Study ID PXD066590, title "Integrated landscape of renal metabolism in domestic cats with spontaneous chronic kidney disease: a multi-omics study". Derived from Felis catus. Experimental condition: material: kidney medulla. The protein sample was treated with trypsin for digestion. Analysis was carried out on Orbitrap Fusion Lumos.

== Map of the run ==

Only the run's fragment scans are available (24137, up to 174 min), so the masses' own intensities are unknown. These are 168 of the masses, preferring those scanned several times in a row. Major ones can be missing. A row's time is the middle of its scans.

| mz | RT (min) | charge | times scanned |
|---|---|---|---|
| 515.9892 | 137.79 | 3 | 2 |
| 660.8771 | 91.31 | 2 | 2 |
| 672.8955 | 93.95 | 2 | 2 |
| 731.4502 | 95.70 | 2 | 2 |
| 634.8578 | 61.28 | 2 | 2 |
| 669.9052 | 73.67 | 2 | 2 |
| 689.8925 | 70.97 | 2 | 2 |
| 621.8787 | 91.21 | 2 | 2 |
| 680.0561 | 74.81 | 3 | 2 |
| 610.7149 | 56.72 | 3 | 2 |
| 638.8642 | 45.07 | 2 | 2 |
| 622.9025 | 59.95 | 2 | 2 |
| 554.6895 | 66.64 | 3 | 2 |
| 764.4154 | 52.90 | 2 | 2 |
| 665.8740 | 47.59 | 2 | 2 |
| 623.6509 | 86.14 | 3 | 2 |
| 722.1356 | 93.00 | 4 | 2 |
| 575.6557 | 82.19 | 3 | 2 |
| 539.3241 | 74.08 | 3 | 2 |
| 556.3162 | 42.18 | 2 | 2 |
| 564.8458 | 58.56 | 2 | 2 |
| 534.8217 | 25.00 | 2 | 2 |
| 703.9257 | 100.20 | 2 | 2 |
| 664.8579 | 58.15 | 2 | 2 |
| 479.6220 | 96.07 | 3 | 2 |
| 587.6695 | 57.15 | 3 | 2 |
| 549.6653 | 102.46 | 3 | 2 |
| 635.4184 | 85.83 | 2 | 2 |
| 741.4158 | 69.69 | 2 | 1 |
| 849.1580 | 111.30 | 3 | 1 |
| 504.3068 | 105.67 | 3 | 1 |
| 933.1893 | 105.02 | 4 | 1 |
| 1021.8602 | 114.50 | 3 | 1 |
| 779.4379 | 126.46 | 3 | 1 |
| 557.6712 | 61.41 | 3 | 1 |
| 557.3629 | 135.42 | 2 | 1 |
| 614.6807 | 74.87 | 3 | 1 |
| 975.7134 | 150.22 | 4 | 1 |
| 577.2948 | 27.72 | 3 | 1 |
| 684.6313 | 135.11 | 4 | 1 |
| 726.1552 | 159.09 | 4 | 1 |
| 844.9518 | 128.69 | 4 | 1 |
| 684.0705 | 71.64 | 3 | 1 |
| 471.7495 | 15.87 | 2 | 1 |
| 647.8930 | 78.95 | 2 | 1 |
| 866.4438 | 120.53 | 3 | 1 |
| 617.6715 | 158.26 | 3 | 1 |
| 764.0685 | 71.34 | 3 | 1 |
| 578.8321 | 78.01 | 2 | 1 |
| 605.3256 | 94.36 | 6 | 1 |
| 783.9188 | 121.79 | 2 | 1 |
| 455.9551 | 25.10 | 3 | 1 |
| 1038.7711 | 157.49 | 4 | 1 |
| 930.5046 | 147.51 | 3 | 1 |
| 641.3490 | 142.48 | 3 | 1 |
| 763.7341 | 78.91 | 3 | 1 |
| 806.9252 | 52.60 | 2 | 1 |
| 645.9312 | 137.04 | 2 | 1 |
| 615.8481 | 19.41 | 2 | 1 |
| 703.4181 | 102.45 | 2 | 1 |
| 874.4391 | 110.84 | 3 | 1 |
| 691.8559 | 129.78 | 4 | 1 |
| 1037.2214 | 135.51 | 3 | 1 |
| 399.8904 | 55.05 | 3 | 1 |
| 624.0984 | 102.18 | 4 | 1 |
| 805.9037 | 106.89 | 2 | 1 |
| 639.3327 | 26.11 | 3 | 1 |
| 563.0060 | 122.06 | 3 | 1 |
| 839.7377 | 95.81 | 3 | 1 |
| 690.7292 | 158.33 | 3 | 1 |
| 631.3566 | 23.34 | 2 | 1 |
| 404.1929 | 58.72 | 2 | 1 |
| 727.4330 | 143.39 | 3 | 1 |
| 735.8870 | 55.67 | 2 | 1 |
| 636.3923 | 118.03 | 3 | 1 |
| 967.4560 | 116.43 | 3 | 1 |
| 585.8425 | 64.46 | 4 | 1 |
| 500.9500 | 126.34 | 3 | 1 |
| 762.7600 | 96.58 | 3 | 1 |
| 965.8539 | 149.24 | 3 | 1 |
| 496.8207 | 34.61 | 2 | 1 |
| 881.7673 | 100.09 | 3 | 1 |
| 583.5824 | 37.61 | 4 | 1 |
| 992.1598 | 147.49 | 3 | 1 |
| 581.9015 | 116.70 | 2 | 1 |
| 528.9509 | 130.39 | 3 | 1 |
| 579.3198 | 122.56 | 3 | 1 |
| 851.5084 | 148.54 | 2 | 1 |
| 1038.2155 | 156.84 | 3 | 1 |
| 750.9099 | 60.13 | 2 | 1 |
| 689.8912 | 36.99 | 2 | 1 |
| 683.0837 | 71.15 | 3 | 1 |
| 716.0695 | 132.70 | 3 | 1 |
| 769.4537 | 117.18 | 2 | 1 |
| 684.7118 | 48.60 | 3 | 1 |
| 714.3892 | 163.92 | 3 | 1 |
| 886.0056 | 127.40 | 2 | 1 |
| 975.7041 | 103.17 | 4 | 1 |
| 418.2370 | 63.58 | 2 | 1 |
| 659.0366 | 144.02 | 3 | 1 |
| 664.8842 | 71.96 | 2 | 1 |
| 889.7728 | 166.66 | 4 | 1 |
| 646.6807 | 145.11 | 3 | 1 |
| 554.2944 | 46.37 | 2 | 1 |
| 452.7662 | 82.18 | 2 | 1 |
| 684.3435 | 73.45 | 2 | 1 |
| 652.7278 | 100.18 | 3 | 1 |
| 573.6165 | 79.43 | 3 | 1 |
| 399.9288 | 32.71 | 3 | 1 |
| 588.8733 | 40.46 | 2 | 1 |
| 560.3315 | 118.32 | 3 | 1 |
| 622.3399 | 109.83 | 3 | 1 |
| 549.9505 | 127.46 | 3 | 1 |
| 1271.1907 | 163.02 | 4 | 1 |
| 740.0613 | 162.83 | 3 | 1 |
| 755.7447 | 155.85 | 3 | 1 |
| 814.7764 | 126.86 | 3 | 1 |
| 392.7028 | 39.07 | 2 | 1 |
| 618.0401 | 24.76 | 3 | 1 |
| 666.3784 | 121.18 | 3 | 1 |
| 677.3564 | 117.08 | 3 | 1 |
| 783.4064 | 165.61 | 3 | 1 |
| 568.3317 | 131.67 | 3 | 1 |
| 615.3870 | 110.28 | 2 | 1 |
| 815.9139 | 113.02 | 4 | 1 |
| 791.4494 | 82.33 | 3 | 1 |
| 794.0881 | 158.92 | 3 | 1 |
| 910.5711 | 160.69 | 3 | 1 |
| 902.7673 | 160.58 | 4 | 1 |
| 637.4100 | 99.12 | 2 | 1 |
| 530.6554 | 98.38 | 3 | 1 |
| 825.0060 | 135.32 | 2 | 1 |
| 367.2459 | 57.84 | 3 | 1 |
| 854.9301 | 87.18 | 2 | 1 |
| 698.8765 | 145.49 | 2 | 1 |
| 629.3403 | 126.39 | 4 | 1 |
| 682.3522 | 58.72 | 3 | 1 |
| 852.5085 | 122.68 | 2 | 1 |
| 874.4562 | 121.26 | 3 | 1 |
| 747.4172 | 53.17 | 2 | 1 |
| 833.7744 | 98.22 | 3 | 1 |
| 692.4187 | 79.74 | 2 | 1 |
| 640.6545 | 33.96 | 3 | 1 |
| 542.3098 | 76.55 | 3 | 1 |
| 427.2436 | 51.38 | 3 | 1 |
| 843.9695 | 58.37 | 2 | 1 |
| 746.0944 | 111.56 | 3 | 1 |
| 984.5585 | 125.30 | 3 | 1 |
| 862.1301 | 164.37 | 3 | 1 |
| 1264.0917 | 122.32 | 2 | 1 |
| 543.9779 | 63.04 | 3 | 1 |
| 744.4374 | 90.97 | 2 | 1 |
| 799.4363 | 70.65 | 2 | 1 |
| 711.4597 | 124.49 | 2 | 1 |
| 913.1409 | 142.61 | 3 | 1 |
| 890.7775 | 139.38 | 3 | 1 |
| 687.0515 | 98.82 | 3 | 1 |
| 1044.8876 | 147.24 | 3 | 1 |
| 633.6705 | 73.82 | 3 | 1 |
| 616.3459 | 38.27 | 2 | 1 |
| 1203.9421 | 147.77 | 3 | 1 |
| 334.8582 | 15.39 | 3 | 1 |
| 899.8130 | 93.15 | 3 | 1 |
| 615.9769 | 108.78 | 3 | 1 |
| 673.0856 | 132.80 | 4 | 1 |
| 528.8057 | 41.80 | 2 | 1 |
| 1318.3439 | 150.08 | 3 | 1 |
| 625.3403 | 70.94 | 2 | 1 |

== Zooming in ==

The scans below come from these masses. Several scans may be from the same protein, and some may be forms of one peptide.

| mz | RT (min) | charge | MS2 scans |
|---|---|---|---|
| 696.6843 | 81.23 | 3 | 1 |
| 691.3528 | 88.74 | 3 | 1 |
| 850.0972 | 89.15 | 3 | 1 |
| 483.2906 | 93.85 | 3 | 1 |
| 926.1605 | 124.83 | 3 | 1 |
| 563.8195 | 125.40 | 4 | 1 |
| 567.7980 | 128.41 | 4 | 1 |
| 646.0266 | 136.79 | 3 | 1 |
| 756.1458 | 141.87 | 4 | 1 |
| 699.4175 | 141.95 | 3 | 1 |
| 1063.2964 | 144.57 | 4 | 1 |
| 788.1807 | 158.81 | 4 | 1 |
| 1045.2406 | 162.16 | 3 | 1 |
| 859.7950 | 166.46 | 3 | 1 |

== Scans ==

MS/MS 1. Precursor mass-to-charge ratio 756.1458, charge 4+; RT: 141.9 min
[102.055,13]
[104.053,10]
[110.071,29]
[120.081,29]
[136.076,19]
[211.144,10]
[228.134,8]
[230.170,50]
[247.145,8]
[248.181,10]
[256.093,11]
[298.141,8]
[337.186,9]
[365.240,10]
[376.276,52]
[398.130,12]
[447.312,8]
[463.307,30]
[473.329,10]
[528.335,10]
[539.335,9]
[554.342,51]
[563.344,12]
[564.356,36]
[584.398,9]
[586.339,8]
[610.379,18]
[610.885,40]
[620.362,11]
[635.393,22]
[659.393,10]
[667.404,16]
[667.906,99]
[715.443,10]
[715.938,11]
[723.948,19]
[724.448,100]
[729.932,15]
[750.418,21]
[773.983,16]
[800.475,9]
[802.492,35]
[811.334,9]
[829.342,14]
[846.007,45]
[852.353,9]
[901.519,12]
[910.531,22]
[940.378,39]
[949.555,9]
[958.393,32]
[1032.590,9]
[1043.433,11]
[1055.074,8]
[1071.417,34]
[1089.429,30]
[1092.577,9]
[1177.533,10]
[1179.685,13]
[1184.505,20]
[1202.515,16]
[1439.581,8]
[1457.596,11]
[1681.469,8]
Sequences that fit:
* EGNDLYHEMIESGVINLK(+229.16)DATSK(+229.16) | very strong, 99%
Protein: ATP synthase subunit beta (ATP5F1B, A0ABI7XJT4)
Annotation:
| m/z | ion |
|---|---|
| 376.28 | y1+ |
| 463.31 | y2+ |
| 564.36 | y3+ |
| 635.39 | y4+ |
| 750.42 | y5+ |
| 554.34 | y6++ |
| 610.89 | y7++ |
| 667.91 | y8++ |
| 724.45 | y9++ |
| 773.98 | y10++ |
| 802.49 | y11++ |
| 846.01 | y12++ |
| 910.53 | y13++ |
| 1032.59 | y15++ |
| 829.34 | b7+ |
| 958.39 | b8+ |
| 1089.43 | b9+ |
| 1202.52 | b10+ |
| 659.39 | y8-NH3++ |
| 715.44 | y9-H2O++ |
| 715.94 | y9-NH3++ |
| 901.52 | y13-H2O++ |
| 398.13 | b4-H2O+ |
| 811.33 | b7-H2O+ |
| 940.38 | b8-H2O+ |
| 1071.42 | b9-H2O+ |
| 1184.51 | b10-H2O+ |
| 1457.60 | b13-H2O+ |
| 102.06 | a1+ |
| 228.13 | int. IN |
| 104.05 | immonium M |
| 110.07 | immonium H |
| 136.08 | immonium Y |
| 230.17 | tag ion |

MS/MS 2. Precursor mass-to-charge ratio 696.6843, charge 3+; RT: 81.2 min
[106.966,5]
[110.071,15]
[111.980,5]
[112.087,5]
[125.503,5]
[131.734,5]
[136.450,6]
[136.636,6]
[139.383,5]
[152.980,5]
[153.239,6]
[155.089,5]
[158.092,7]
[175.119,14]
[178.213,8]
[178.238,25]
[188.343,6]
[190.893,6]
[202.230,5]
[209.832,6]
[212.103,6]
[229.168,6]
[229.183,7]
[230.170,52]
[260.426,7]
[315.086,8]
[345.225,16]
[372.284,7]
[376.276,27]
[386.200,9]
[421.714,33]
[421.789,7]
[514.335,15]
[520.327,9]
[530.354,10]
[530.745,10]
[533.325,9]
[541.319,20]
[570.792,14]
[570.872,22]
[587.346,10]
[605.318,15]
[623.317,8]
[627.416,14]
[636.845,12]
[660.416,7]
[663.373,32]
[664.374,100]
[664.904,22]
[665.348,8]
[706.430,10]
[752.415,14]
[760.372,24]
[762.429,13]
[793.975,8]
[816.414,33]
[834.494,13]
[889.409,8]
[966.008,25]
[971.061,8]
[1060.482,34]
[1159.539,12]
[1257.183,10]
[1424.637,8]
Sequences that fit:
* (+229.16)-IM(+15.99)DPNIVGNEHYDVAR | very strong, 99%
Protein: ATP synthase subunit beta (ATP5F1B, A0ABI7XJT4)
Annotation:
| m/z | ion |
|---|---|
| 175.12 | y1+ |
| 345.23 | y3+ |
| 623.32 | y5+ |
| 760.37 | y6+ |
| 889.41 | y7+ |
| 1060.48 | y9+ |
| 530.75 | y9++ |
| 1159.54 | y10+ |
| 605.32 | b3+ |
| 816.41 | b5+ |
| 158.09 | y1-NH3+ |
| 541.32 | b3-CH4SO+ |
| 752.42 | b5-CH4SO+ |
| 110.07 | immonium H |
| 112.09 | immonium R-NH3 |
| 230.17 | tag ion |

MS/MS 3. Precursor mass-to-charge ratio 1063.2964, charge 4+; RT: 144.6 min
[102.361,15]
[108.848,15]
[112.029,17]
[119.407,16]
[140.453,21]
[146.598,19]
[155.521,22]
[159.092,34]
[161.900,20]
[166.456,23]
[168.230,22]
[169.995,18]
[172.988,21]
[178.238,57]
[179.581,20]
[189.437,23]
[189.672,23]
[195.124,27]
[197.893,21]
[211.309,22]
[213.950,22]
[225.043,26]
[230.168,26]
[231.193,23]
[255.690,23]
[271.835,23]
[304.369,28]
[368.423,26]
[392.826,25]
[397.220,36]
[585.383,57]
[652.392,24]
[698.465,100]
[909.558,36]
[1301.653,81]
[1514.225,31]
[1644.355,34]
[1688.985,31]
Sequences that fit:
* (+229.16)-ELLLPNWQGSGSHGLTIAQRDDGVFVQEVMQNSPAAR | weak, 60%
Protein: PDZ domain-containing protein (AHNAK, A0ABI8ARC1), if the peptide is right
Annotation:
| m/z | ion |
|---|---|
| 1301.65 | y24++ |
| 1514.23 | y29++ |
| 585.38 | b3+ |
| 698.47 | b4+ |
| 909.56 | b6+ |
| 397.22 | y4-NH3+ |
| 159.09 | immonium W |
| 230.17 | tag ion |

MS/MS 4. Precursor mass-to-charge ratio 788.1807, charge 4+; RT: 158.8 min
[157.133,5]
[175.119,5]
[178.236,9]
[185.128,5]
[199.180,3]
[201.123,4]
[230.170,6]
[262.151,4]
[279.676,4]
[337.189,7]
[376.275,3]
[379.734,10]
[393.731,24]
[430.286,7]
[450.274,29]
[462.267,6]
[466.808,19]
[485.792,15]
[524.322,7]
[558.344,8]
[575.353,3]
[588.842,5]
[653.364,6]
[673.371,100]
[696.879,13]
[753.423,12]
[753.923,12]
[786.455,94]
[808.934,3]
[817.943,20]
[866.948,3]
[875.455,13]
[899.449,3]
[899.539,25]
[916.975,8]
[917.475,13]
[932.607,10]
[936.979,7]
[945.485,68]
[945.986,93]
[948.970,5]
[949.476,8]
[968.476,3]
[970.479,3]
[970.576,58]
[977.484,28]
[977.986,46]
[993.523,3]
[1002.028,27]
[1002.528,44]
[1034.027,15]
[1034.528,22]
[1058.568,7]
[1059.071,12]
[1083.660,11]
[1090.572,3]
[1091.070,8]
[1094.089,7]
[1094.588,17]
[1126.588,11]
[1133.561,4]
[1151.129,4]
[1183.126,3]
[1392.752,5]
Sequences that fit:
* (+229.16)-SLQDIIAILGM(+15.99)DELSEEDK(+229.16)LTVSR | very strong, 99%
Protein: ATP synthase subunit beta (ATP5F1B, A0ABI7XJT4)
Annotation:
| m/z | ion |
|---|---|
| 175.12 | y1+ |
| 262.15 | y2+ |
| 462.27 | y4+ |
| 575.35 | y5+ |
| 932.61 | y6+ |
| 466.81 | y6++ |
| 524.32 | y7++ |
| 588.84 | y8++ |
| 653.36 | y9++ |
| 1392.75 | y10+ |
| 696.88 | y10++ |
| 753.42 | y11++ |
| 817.94 | y12++ |
| 875.46 | y13++ |
| 948.97 | y14++ |
| 977.48 | y15++ |
| 1034.03 | y16++ |
| 1090.57 | y17++ |
| 430.29 | b2+ |
| 558.34 | b3+ |
| 673.37 | b4+ |
| 786.46 | b5+ |
| 899.54 | b6+ |
| 970.58 | b7+ |
| 1083.66 | b8+ |
| 808.93 | y12-H2O++ |
| 866.95 | y13-NH3++ |
| 916.98 | y14-CH4SO++ |
| 945.49 | y15-CH4SO++ |
| 968.48 | y15-H2O++ |
| 1002.03 | y16-CH4SO++ |
| 1058.57 | y17-CH4SO++ |
| 157.13 | int. IA-CO |
| 185.13 | int. IA |
| 201.12 | int. LS |
| 230.17 | tag ion |
| 753.92 | y11++ isotope |
| 917.48 | y14-CH4SO++ isotope |
| 945.99 | y15-CH4SO++ isotope |
| 949.48 | y14++ isotope |
| 977.99 | y15++ isotope |
| 1002.53 | y16-CH4SO++ isotope |
| 1034.53 | y16++ isotope |
| 1059.07 | y17-CH4SO++ isotope |

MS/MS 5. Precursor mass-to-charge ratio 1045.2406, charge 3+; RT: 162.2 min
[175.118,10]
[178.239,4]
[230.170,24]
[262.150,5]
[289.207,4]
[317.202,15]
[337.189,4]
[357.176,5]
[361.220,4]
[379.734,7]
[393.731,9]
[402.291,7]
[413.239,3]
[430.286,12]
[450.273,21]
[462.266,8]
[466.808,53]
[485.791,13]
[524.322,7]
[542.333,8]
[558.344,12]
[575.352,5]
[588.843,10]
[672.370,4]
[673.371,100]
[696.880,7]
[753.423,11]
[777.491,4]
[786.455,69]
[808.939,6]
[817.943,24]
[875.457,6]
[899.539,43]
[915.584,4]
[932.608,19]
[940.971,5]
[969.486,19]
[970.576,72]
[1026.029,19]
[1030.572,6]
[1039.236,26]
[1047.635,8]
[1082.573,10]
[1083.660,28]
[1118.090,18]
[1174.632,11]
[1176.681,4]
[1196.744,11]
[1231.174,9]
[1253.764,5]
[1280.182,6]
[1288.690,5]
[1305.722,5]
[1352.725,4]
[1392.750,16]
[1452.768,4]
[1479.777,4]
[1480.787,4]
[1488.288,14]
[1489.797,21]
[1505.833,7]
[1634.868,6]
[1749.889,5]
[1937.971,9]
Relative to scan 4, this peptide measures about 15.99 Da lighter. Recurring here: scan 4's y6++, y7++, y8++, y10+, y10++, y11++, y12++ and y13++. Moved by the same mass, divided by the ion's charge: scan 4's y14++ to 940.97, y15++ to 969.49, y16++ to 1026.03, y17++ to 1082.57.
Sequences that fit:
* (+229.16)-SLQDIIAILGMDELSEEDK(+229.16)LTVSR | very strong, 99%
Protein: ATP synthase subunit beta (ATP5F1B, A0ABI7XJT4)
Annotation:
| m/z | ion |
|---|---|
| 175.12 | y1+ |
| 262.15 | y2+ |
| 361.22 | y3+ |
| 462.27 | y4+ |
| 575.35 | y5+ |
| 932.61 | y6+ |
| 466.81 | y6++ |
| 1047.64 | y7+ |
| 524.32 | y7++ |
| 1176.68 | y8+ |
| 588.84 | y8++ |
| 1305.72 | y9+ |
| 1392.75 | y10+ |
| 696.88 | y10++ |
| 1505.83 | y11+ |
| 753.42 | y11++ |
| 1634.87 | y12+ |
| 817.94 | y12++ |
| 875.46 | y13++ |
| 940.97 | y14++ |
| 1937.97 | y15+ |
| 969.49 | y15++ |
| 1026.03 | y16++ |
| 1082.57 | y17++ |
| 1118.09 | y18++ |
| 1174.63 | y19++ |
| 1231.17 | y20++ |
| 1288.69 | y21++ |
| 1352.73 | y22++ |
| 317.20 | b1+ |
| 430.29 | b2+ |
| 558.34 | b3+ |
| 673.37 | b4+ |
| 786.46 | b5+ |
| 899.54 | b6+ |
| 970.58 | b7+ |
| 1083.66 | b8+ |
| 1196.74 | b9+ |
| 1253.76 | b10+ |
| 1280.18 | b19++ |
| 915.58 | y6-NH3+ |
| 808.94 | y12-H2O++ |
| 289.21 | a1+ |
| 402.29 | a2+ |
| 1039.24 | precursor-H2O+++ |
| 357.18 | int. LQD |
| 413.24 | int. DIIA |
| 230.17 | tag ion |

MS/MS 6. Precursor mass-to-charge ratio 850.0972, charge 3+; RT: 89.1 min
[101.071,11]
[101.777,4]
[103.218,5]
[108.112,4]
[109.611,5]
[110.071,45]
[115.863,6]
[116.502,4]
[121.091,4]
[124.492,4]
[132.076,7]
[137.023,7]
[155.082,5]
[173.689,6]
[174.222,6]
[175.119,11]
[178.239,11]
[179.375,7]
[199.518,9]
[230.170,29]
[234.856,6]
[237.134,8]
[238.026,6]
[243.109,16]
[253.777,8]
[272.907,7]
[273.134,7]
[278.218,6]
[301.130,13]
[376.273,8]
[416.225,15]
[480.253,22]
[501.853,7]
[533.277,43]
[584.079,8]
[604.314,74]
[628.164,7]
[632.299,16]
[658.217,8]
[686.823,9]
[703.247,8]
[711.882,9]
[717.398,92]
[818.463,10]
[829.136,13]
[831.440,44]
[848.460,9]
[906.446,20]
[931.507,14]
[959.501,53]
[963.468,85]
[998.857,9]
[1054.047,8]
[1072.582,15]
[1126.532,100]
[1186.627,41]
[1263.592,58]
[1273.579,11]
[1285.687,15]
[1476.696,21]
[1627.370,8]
Sequences that fit:
* (+229.16)-STDAINQINVHYGGVTNLC(+57.02)SR | very strong, 99%
Protein: Calcium-transporting ATPase (ATP2B4, A0ABI7YRU4)
Annotation:
| m/z | ion |
|---|---|
| 175.12 | y1+ |
| 906.45 | y8+ |
| 963.47 | y9+ |
| 1126.53 | y10+ |
| 1263.59 | y11+ |
| 632.30 | y11++ |
| 1476.70 | y13+ |
| 533.28 | b3+ |
| 604.31 | b4+ |
| 717.40 | b5+ |
| 831.44 | b6+ |
| 959.50 | b7+ |
| 1072.58 | b8+ |
| 1186.63 | b9+ |
| 1285.69 | b10+ |
| 711.88 | b11++ |
| 931.51 | a7+ |
| 237.13 | int. VH |
| 243.11 | int. NQ |
| 273.13 | int. HY-CO |
| 301.13 | int. HY |
| 101.07 | immonium Q |
| 110.07 | immonium H |
| 230.17 | tag ion |

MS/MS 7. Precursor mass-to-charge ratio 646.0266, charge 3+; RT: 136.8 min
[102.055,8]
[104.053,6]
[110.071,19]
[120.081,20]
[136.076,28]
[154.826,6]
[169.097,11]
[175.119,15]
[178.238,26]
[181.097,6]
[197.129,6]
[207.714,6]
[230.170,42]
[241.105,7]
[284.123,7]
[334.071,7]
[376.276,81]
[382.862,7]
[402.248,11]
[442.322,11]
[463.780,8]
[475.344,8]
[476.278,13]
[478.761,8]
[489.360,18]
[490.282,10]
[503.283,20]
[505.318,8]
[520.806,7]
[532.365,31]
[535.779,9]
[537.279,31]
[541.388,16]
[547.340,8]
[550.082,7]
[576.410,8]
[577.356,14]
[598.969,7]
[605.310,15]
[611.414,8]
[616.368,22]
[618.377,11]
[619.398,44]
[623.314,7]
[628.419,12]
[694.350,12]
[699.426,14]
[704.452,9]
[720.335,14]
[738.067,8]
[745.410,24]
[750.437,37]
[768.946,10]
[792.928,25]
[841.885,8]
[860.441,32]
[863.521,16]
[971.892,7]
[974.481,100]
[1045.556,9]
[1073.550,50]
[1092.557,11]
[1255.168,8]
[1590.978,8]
Sequences that fit:
* (+229.16)-IC(+57.02)LEDNVLMSGVK(+229.16) | very strong, 99%
Protein: ILEI/PANDER domain-containing protein (FAM3C, A0ABI7W242)
Annotation:
| m/z | ion |
|---|---|
| 376.28 | y1+ |
| 475.34 | y2+ |
| 532.37 | y3+ |
| 619.40 | y4+ |
| 750.44 | y5+ |
| 863.52 | y6+ |
| 503.28 | b2+ |
| 616.37 | b3+ |
| 745.41 | b4+ |
| 860.44 | b5+ |
| 974.48 | b6+ |
| 1073.55 | b7+ |
| 1045.56 | a7+ |
| 102.06 | immonium E |
| 104.05 | immonium M |
| 230.17 | tag ion |

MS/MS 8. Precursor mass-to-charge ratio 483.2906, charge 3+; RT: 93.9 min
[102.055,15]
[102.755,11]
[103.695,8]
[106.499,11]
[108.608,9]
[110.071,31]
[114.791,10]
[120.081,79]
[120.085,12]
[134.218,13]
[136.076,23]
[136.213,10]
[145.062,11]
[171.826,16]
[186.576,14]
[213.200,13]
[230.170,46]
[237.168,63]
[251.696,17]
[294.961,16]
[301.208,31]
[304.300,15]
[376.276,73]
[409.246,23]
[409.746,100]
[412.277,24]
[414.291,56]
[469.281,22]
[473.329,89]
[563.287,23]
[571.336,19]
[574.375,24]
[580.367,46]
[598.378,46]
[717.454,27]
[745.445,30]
Sequences that fit:
* (+229.16)-ALPSFETPK(+229.16) | very strong, 99%
Protein: Ribosomal L1 domain containing 1 (RSL1D1, A0ABI7W960)
Annotation:
| m/z | ion |
|---|---|
| 376.28 | y1+ |
| 473.33 | y2+ |
| 237.17 | y2++ |
| 574.38 | y3+ |
| 301.21 | b1+ |
| 414.29 | b2+ |
| 598.38 | b4+ |
| 745.45 | b5+ |
| 580.37 | b4-H2O+ |
| 717.45 | a5+ |
| 102.06 | immonium E |
| 120.08 | immonium F |
| 230.17 | tag ion |

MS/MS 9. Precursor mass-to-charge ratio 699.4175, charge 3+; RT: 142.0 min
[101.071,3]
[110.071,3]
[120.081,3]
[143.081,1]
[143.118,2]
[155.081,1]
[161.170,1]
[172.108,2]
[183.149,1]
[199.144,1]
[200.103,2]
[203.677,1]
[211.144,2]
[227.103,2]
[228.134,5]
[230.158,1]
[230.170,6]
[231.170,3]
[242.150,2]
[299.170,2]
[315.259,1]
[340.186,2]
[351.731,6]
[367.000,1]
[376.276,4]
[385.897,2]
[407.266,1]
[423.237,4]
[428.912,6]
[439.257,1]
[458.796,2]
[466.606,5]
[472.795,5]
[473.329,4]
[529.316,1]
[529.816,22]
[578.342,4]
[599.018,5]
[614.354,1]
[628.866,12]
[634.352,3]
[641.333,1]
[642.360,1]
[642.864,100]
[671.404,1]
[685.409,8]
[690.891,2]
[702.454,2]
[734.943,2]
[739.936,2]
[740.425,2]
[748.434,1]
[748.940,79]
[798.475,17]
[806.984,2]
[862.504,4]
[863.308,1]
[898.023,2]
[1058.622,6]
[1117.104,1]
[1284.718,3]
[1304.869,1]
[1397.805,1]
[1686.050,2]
Sequences that fit:
* (+229.16)-K(+229.16)DIENPEIVVQAAVL | very strong, 99%
Protein: Pyridoxal kinase (PDXK, A0ABI7XNQ4)
Annotation:
| m/z | ion |
|---|---|
| 231.17 | y2+ |
| 702.45 | b2+ |
| 351.73 | b2++ |
| 472.80 | b4++ |
| 1058.62 | b5+ |
| 529.82 | b5++ |
| 578.34 | b6++ |
| 1284.72 | b7+ |
| 642.86 | b7++ |
| 1397.81 | b8+ |
| 748.94 | b9++ |
| 798.48 | b10++ |
| 862.50 | b11++ |
| 898.02 | b12++ |
| 634.35 | b7-NH3++ |
| 690.89 | b8-NH3++ |
| 739.94 | b9-H2O++ |
| 740.43 | b9-NH3++ |
| 143.08 | int. AA |
| 172.11 | int. QA-CO |
| 199.14 | int. VV |
| 200.10 | int. QA |
| 227.10 | int. PE |
| 228.13 | int. VQ |
| 242.15 | int. AAV |
| 299.17 | int. VQA |
| 340.19 | int. PEI |
| 439.26 | int. PEIV |
| 101.07 | immonium Q |
| 230.17 | tag ion |

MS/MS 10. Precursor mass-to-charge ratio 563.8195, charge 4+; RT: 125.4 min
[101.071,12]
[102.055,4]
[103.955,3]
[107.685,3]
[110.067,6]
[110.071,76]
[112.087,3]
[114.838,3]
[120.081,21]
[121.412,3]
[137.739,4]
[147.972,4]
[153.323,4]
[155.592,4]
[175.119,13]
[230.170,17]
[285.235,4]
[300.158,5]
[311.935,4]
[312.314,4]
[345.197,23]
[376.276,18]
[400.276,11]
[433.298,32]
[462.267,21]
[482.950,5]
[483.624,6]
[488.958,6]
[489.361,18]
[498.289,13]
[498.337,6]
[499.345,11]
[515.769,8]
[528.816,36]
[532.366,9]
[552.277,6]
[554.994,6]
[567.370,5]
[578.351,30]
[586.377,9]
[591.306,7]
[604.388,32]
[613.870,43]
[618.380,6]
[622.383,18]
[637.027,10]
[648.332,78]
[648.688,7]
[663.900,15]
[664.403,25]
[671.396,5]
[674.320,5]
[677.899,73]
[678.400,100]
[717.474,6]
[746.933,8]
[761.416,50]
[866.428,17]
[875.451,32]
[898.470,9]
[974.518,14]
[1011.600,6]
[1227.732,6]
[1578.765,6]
Sequences that fit:
* (+229.16)-DTRLVLEVAQHLGESTVR | very strong, 99%
Protein: ATP synthase subunit beta (ATP5F1B, A0ABI7XJT4)
Annotation:
| m/z | ion |
|---|---|
| 175.12 | y1+ |
| 462.27 | y4+ |
| 591.31 | y5+ |
| 648.33 | y6+ |
| 761.42 | y7+ |
| 898.47 | y8+ |
| 345.20 | b1+ |
| 528.82 | b7++ |
| 578.35 | b8++ |
| 613.87 | b9++ |
| 677.90 | b10++ |
| 300.16 | int. EVA |
| 101.07 | immonium Q |
| 102.06 | immonium E |
| 110.07 | immonium H |
| 112.09 | immonium R-NH3 |
| 230.17 | tag ion |
| 678.40 | b10++ isotope |
Probably co-isolated: (+229.16)-LGVSC(+57.02)EVIDLK(+229.16)/3 at m/z 564.33, with y1+ 376.28, b2+ 400.28, y2+ 489.36, b3+ 499.35, b4+ 586.38, y3+ 604.39, y4+ 717.47, b6+ 875.45, b7+ 974.52

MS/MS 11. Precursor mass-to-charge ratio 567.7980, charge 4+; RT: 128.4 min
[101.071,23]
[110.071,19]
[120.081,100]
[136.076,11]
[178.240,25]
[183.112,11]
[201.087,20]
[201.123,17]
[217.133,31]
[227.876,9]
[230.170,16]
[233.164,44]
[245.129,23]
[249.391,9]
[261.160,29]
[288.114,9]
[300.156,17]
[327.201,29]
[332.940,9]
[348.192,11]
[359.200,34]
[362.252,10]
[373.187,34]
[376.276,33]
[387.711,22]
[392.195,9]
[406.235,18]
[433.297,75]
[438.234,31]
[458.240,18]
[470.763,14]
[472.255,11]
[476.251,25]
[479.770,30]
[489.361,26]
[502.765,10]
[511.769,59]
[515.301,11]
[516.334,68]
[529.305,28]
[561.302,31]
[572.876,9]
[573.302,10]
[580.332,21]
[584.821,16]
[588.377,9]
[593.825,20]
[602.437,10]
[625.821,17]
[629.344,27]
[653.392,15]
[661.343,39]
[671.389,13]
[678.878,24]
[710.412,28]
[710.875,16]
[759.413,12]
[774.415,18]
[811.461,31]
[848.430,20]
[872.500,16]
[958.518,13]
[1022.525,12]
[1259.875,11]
Sequences that fit:
* FLSQPFQVAEVFTGHM(+15.99)GK(+229.16) | very strong, 99%
Protein: ATP synthase subunit beta (ATP5F1B, A0ABI7XJT4)
Annotation:
| m/z | ion |
|---|---|
| 376.28 | y1+ |
| 433.30 | y2+ |
| 580.33 | y3+ |
| 359.20 | y4++ |
| 774.42 | y5+ |
| 387.71 | y5++ |
| 438.23 | y6++ |
| 1022.53 | y7+ |
| 511.77 | y7++ |
| 561.30 | y8++ |
| 625.82 | y9++ |
| 661.34 | y10++ |
| 710.88 | y11++ |
| 261.16 | b2+ |
| 348.19 | b3+ |
| 476.25 | b4+ |
| 573.30 | b5+ |
| 848.43 | b7+ |
| 516.33 | y3-CH4SO+ |
| 653.39 | y4-CH4SO+ |
| 327.20 | y4-CH4SO++ |
| 710.41 | y5-CH4SO+ |
| 811.46 | y6-CH4SO+ |
| 406.24 | y6-CH4SO++ |
| 479.77 | y7-CH4SO++ |
| 502.77 | y7-H2O++ |
| 529.31 | y8-CH4SO++ |
| 593.83 | y9-CH4SO++ |
| 629.34 | y10-CH4SO++ |
| 678.88 | y11-CH4SO++ |
| 458.24 | b4-H2O+ |
| 233.16 | a2+ |
| 183.11 | int. LS-H2O |
| 201.09 | int. AE |
| 201.12 | int. LS |
| 217.13 | int. PF-CO |
| 245.13 | int. PF |
| 300.16 | int. VAE |
| 373.19 | int. QPF |
| 472.26 | int. PFQV |
| 101.07 | immonium Q |
| 110.07 | immonium H |
| 120.08 | immonium F |
| 230.17 | tag ion |

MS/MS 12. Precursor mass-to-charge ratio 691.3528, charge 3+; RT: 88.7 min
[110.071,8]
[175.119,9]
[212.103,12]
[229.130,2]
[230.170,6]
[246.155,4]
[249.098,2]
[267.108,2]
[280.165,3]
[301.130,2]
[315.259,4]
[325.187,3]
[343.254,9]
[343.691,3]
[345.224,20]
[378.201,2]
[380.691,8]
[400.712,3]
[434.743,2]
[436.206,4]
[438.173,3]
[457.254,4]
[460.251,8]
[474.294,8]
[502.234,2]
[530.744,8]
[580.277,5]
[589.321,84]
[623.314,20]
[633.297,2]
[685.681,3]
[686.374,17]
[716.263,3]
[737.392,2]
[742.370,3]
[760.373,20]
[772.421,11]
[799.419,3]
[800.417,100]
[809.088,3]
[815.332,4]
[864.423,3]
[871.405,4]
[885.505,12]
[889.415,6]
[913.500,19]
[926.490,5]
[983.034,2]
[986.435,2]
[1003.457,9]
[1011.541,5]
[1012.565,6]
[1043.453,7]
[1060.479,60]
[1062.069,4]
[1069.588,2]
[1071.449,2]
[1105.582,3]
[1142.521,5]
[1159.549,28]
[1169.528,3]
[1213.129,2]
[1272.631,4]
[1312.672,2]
Relative to scan 2, this peptide measures about 15.99 Da lighter. Recurring here: scan 2's y1+, y3+, y5+, y6+, y7+, y9+, y9++ and y10+. Moved by the same mass: that scan's b3+ to 589.32, b5+ to 800.42.
Sequences that fit:
* (+229.16)-IMDPNIVGNEHYDVAR | very strong, 99%
Protein: ATP synthase subunit beta (ATP5F1B, A0ABI7XJT4)
Annotation:
| m/z | ion |
|---|---|
| 175.12 | y1+ |
| 246.16 | y2+ |
| 345.22 | y3+ |
| 460.25 | y4+ |
| 623.31 | y5+ |
| 760.37 | y6+ |
| 380.69 | y6++ |
| 889.42 | y7+ |
| 1003.46 | y8+ |
| 502.23 | y8++ |
| 1060.48 | y9+ |
| 530.74 | y9++ |
| 1159.55 | y10+ |
| 580.28 | y10++ |
| 1272.63 | y11+ |
| 742.37 | y13++ |
| 343.25 | b1+ |
| 474.29 | b2+ |
| 589.32 | b3+ |
| 686.37 | b4+ |
| 800.42 | b5+ |
| 913.50 | b6+ |
| 1012.57 | b7+ |
| 1069.59 | b8+ |
| 1312.67 | b10+ |
| 864.42 | b13++ |
| 229.13 | y2-NH3+ |
| 871.41 | y7-H2O+ |
| 436.21 | y7-H2O++ |
| 986.44 | y8-NH3+ |
| 1043.45 | y9-NH3+ |
| 1142.52 | y10-NH3+ |
| 315.26 | a1+ |
| 772.42 | a5+ |
| 885.51 | a6+ |
| 685.68 | precursor-NH3+++ |
| 212.10 | int. PN |
| 249.10 | int. EH-H2O |
| 267.11 | int. EH |
| 301.13 | int. HY |
| 325.19 | int. PNI |
| 438.17 | int. GNEH |
| 110.07 | immonium H |
| 230.17 | tag ion |

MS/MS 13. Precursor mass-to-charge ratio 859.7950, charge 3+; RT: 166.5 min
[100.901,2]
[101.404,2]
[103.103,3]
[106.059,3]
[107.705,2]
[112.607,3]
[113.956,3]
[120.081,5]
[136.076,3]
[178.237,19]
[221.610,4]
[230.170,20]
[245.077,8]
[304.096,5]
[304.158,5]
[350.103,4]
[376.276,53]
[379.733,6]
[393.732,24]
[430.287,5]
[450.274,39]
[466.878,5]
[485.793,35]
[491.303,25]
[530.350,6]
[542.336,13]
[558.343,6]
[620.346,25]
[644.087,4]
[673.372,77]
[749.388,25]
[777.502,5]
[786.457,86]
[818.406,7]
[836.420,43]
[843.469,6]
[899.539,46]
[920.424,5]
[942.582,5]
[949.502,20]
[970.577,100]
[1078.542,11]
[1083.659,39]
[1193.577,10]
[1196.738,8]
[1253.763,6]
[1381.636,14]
Compared with scan 5, the neutral mass is about 556.34 Da lighter. The peaks in common include scan 5's b3+, b4+, b5+, b6+, b7+, b8+, b9+ and b10+. Moved by the same mass: scan 5's y6+ to 376.28 (y1+ here), y7+ to 491.30 (y2+ here), y8+ to 620.35 (y3+ here), y9+ to 749.39 (y4+ here), y10+ to 836.42 (y5+ here).
Sequences that fit:
* (+229.16)-SLQDIIAILGMDELSEEDK(+229.16) | very strong, 99%
Protein: ATP synthase subunit beta (ATP5F1B, A0ABI7XJT4)
Annotation:
| m/z | ion |
|---|---|
| 376.28 | y1+ |
| 491.30 | y2+ |
| 620.35 | y3+ |
| 749.39 | y4+ |
| 836.42 | y5+ |
| 949.50 | y6+ |
| 1078.54 | y7+ |
| 1193.58 | y8+ |
| 1381.64 | y10+ |
| 430.29 | b2+ |
| 558.34 | b3+ |
| 673.37 | b4+ |
| 786.46 | b5+ |
| 899.54 | b6+ |
| 970.58 | b7+ |
| 1083.66 | b8+ |
| 1196.74 | b9+ |
| 1253.76 | b10+ |
| 818.41 | y5-H2O+ |
| 530.35 | a3+ |
| 942.58 | a7+ |
| 245.08 | int. DE |
| 304.10 | int. GMD |
| 230.17 | tag ion |

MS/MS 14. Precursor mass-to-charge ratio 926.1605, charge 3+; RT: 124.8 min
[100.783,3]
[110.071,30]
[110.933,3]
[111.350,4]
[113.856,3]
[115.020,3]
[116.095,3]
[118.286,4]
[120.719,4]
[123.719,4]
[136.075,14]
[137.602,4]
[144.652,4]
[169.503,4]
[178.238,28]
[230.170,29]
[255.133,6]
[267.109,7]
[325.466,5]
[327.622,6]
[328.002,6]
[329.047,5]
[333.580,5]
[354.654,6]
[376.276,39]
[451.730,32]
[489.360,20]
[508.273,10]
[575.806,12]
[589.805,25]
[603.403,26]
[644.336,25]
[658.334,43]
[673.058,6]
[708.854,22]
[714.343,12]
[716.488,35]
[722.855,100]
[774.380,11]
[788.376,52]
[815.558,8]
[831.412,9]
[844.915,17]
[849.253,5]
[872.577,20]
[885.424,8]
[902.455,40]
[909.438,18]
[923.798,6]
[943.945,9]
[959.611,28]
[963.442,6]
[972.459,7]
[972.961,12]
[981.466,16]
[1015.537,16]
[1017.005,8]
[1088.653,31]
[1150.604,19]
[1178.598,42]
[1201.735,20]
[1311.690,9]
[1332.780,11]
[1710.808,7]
Sequences that fit:
* (+229.16)-TREGNDLYHEMIESGVINLK(+229.16) | very strong, 99%
Protein: ATP synthase subunit beta (ATP5F1B, A0ABI7XJT4)
Annotation:
| m/z | ion |
|---|---|
| 376.28 | y1+ |
| 489.36 | y2+ |
| 603.40 | y3+ |
| 716.49 | y4+ |
| 815.56 | y5+ |
| 872.58 | y6+ |
| 959.61 | y7+ |
| 1088.65 | y8+ |
| 1201.74 | y9+ |
| 1332.78 | y10+ |
| 902.46 | b6+ |
| 451.73 | b6++ |
| 1015.54 | b7+ |
| 508.27 | b7++ |
| 1178.60 | b8+ |
| 589.81 | b8++ |
| 658.33 | b9++ |
| 722.86 | b10++ |
| 788.38 | b11++ |
| 844.92 | b12++ |
| 909.44 | b13++ |
| 981.47 | b15++ |
| 885.42 | b6-NH3+ |
| 714.34 | b10-NH3++ |
| 943.95 | b14-H2O++ |
| 972.46 | b15-H2O++ |
| 972.96 | b15-NH3++ |
| 1150.60 | a8+ |
| 267.11 | int. HE |
| 110.07 | immonium H |
| 136.08 | immonium Y |
| 230.17 | tag ion |

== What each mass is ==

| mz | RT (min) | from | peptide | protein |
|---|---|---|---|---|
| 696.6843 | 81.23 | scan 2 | (+229.16)-IM(+15.99)DPNIVGNEHYDVAR | ATP5F1B |
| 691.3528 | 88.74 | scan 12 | (+229.16)-IMDPNIVGNEHYDVAR | ATP5F1B |
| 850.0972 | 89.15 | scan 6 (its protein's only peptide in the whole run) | (+229.16)-STDAINQINVHYGGVTNLC(+57.02)SR | ATP2B4 (rests on one peptide) |
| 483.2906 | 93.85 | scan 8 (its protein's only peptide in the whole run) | (+229.16)-ALPSFETPK(+229.16) | RSL1D1 (rests on one peptide) |
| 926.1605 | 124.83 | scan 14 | (+229.16)-TREGNDLYHEMIESGVINLK(+229.16) | ATP5F1B |
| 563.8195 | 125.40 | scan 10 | (+229.16)-DTRLVLEVAQHLGESTVR | ATP5F1B |
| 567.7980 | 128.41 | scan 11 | FLSQPFQVAEVFTGHM(+15.99)GK(+229.16) | ATP5F1B |
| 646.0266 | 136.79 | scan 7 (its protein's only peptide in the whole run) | (+229.16)-IC(+57.02)LEDNVLMSGVK(+229.16) | FAM3C (rests on one peptide) |
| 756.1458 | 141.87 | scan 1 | EGNDLYHEMIESGVINLK(+229.16)DATSK(+229.16) | ATP5F1B |
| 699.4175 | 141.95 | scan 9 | (+229.16)-K(+229.16)DIENPEIVVQAAVL | PDXK |
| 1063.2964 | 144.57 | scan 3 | (+229.16)-ELLLPNWQGSGSHGLTIAQRDDGVFVQEVMQNSPAAR (uncertain) | AHNAK, if the peptide is right |
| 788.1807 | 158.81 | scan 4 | (+229.16)-SLQDIIAILGM(+15.99)DELSEEDK(+229.16)LTVSR | ATP5F1B |
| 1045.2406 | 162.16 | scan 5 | (+229.16)-SLQDIIAILGMDELSEEDK(+229.16)LTVSR | ATP5F1B |
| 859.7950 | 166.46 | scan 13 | (+229.16)-SLQDIIAILGMDELSEEDK(+229.16) | ATP5F1B |

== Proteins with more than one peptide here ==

- Scans 1, 2, 4, 5, 10, 11, 12, 13 and 14: 7 peptides of ATP synthase subunit beta (ATP5F1B, A0ABI7XJT4). These scans cover residues 92-109, 240-264, 407-422, 433-456 and 463-480 of its 528 residues.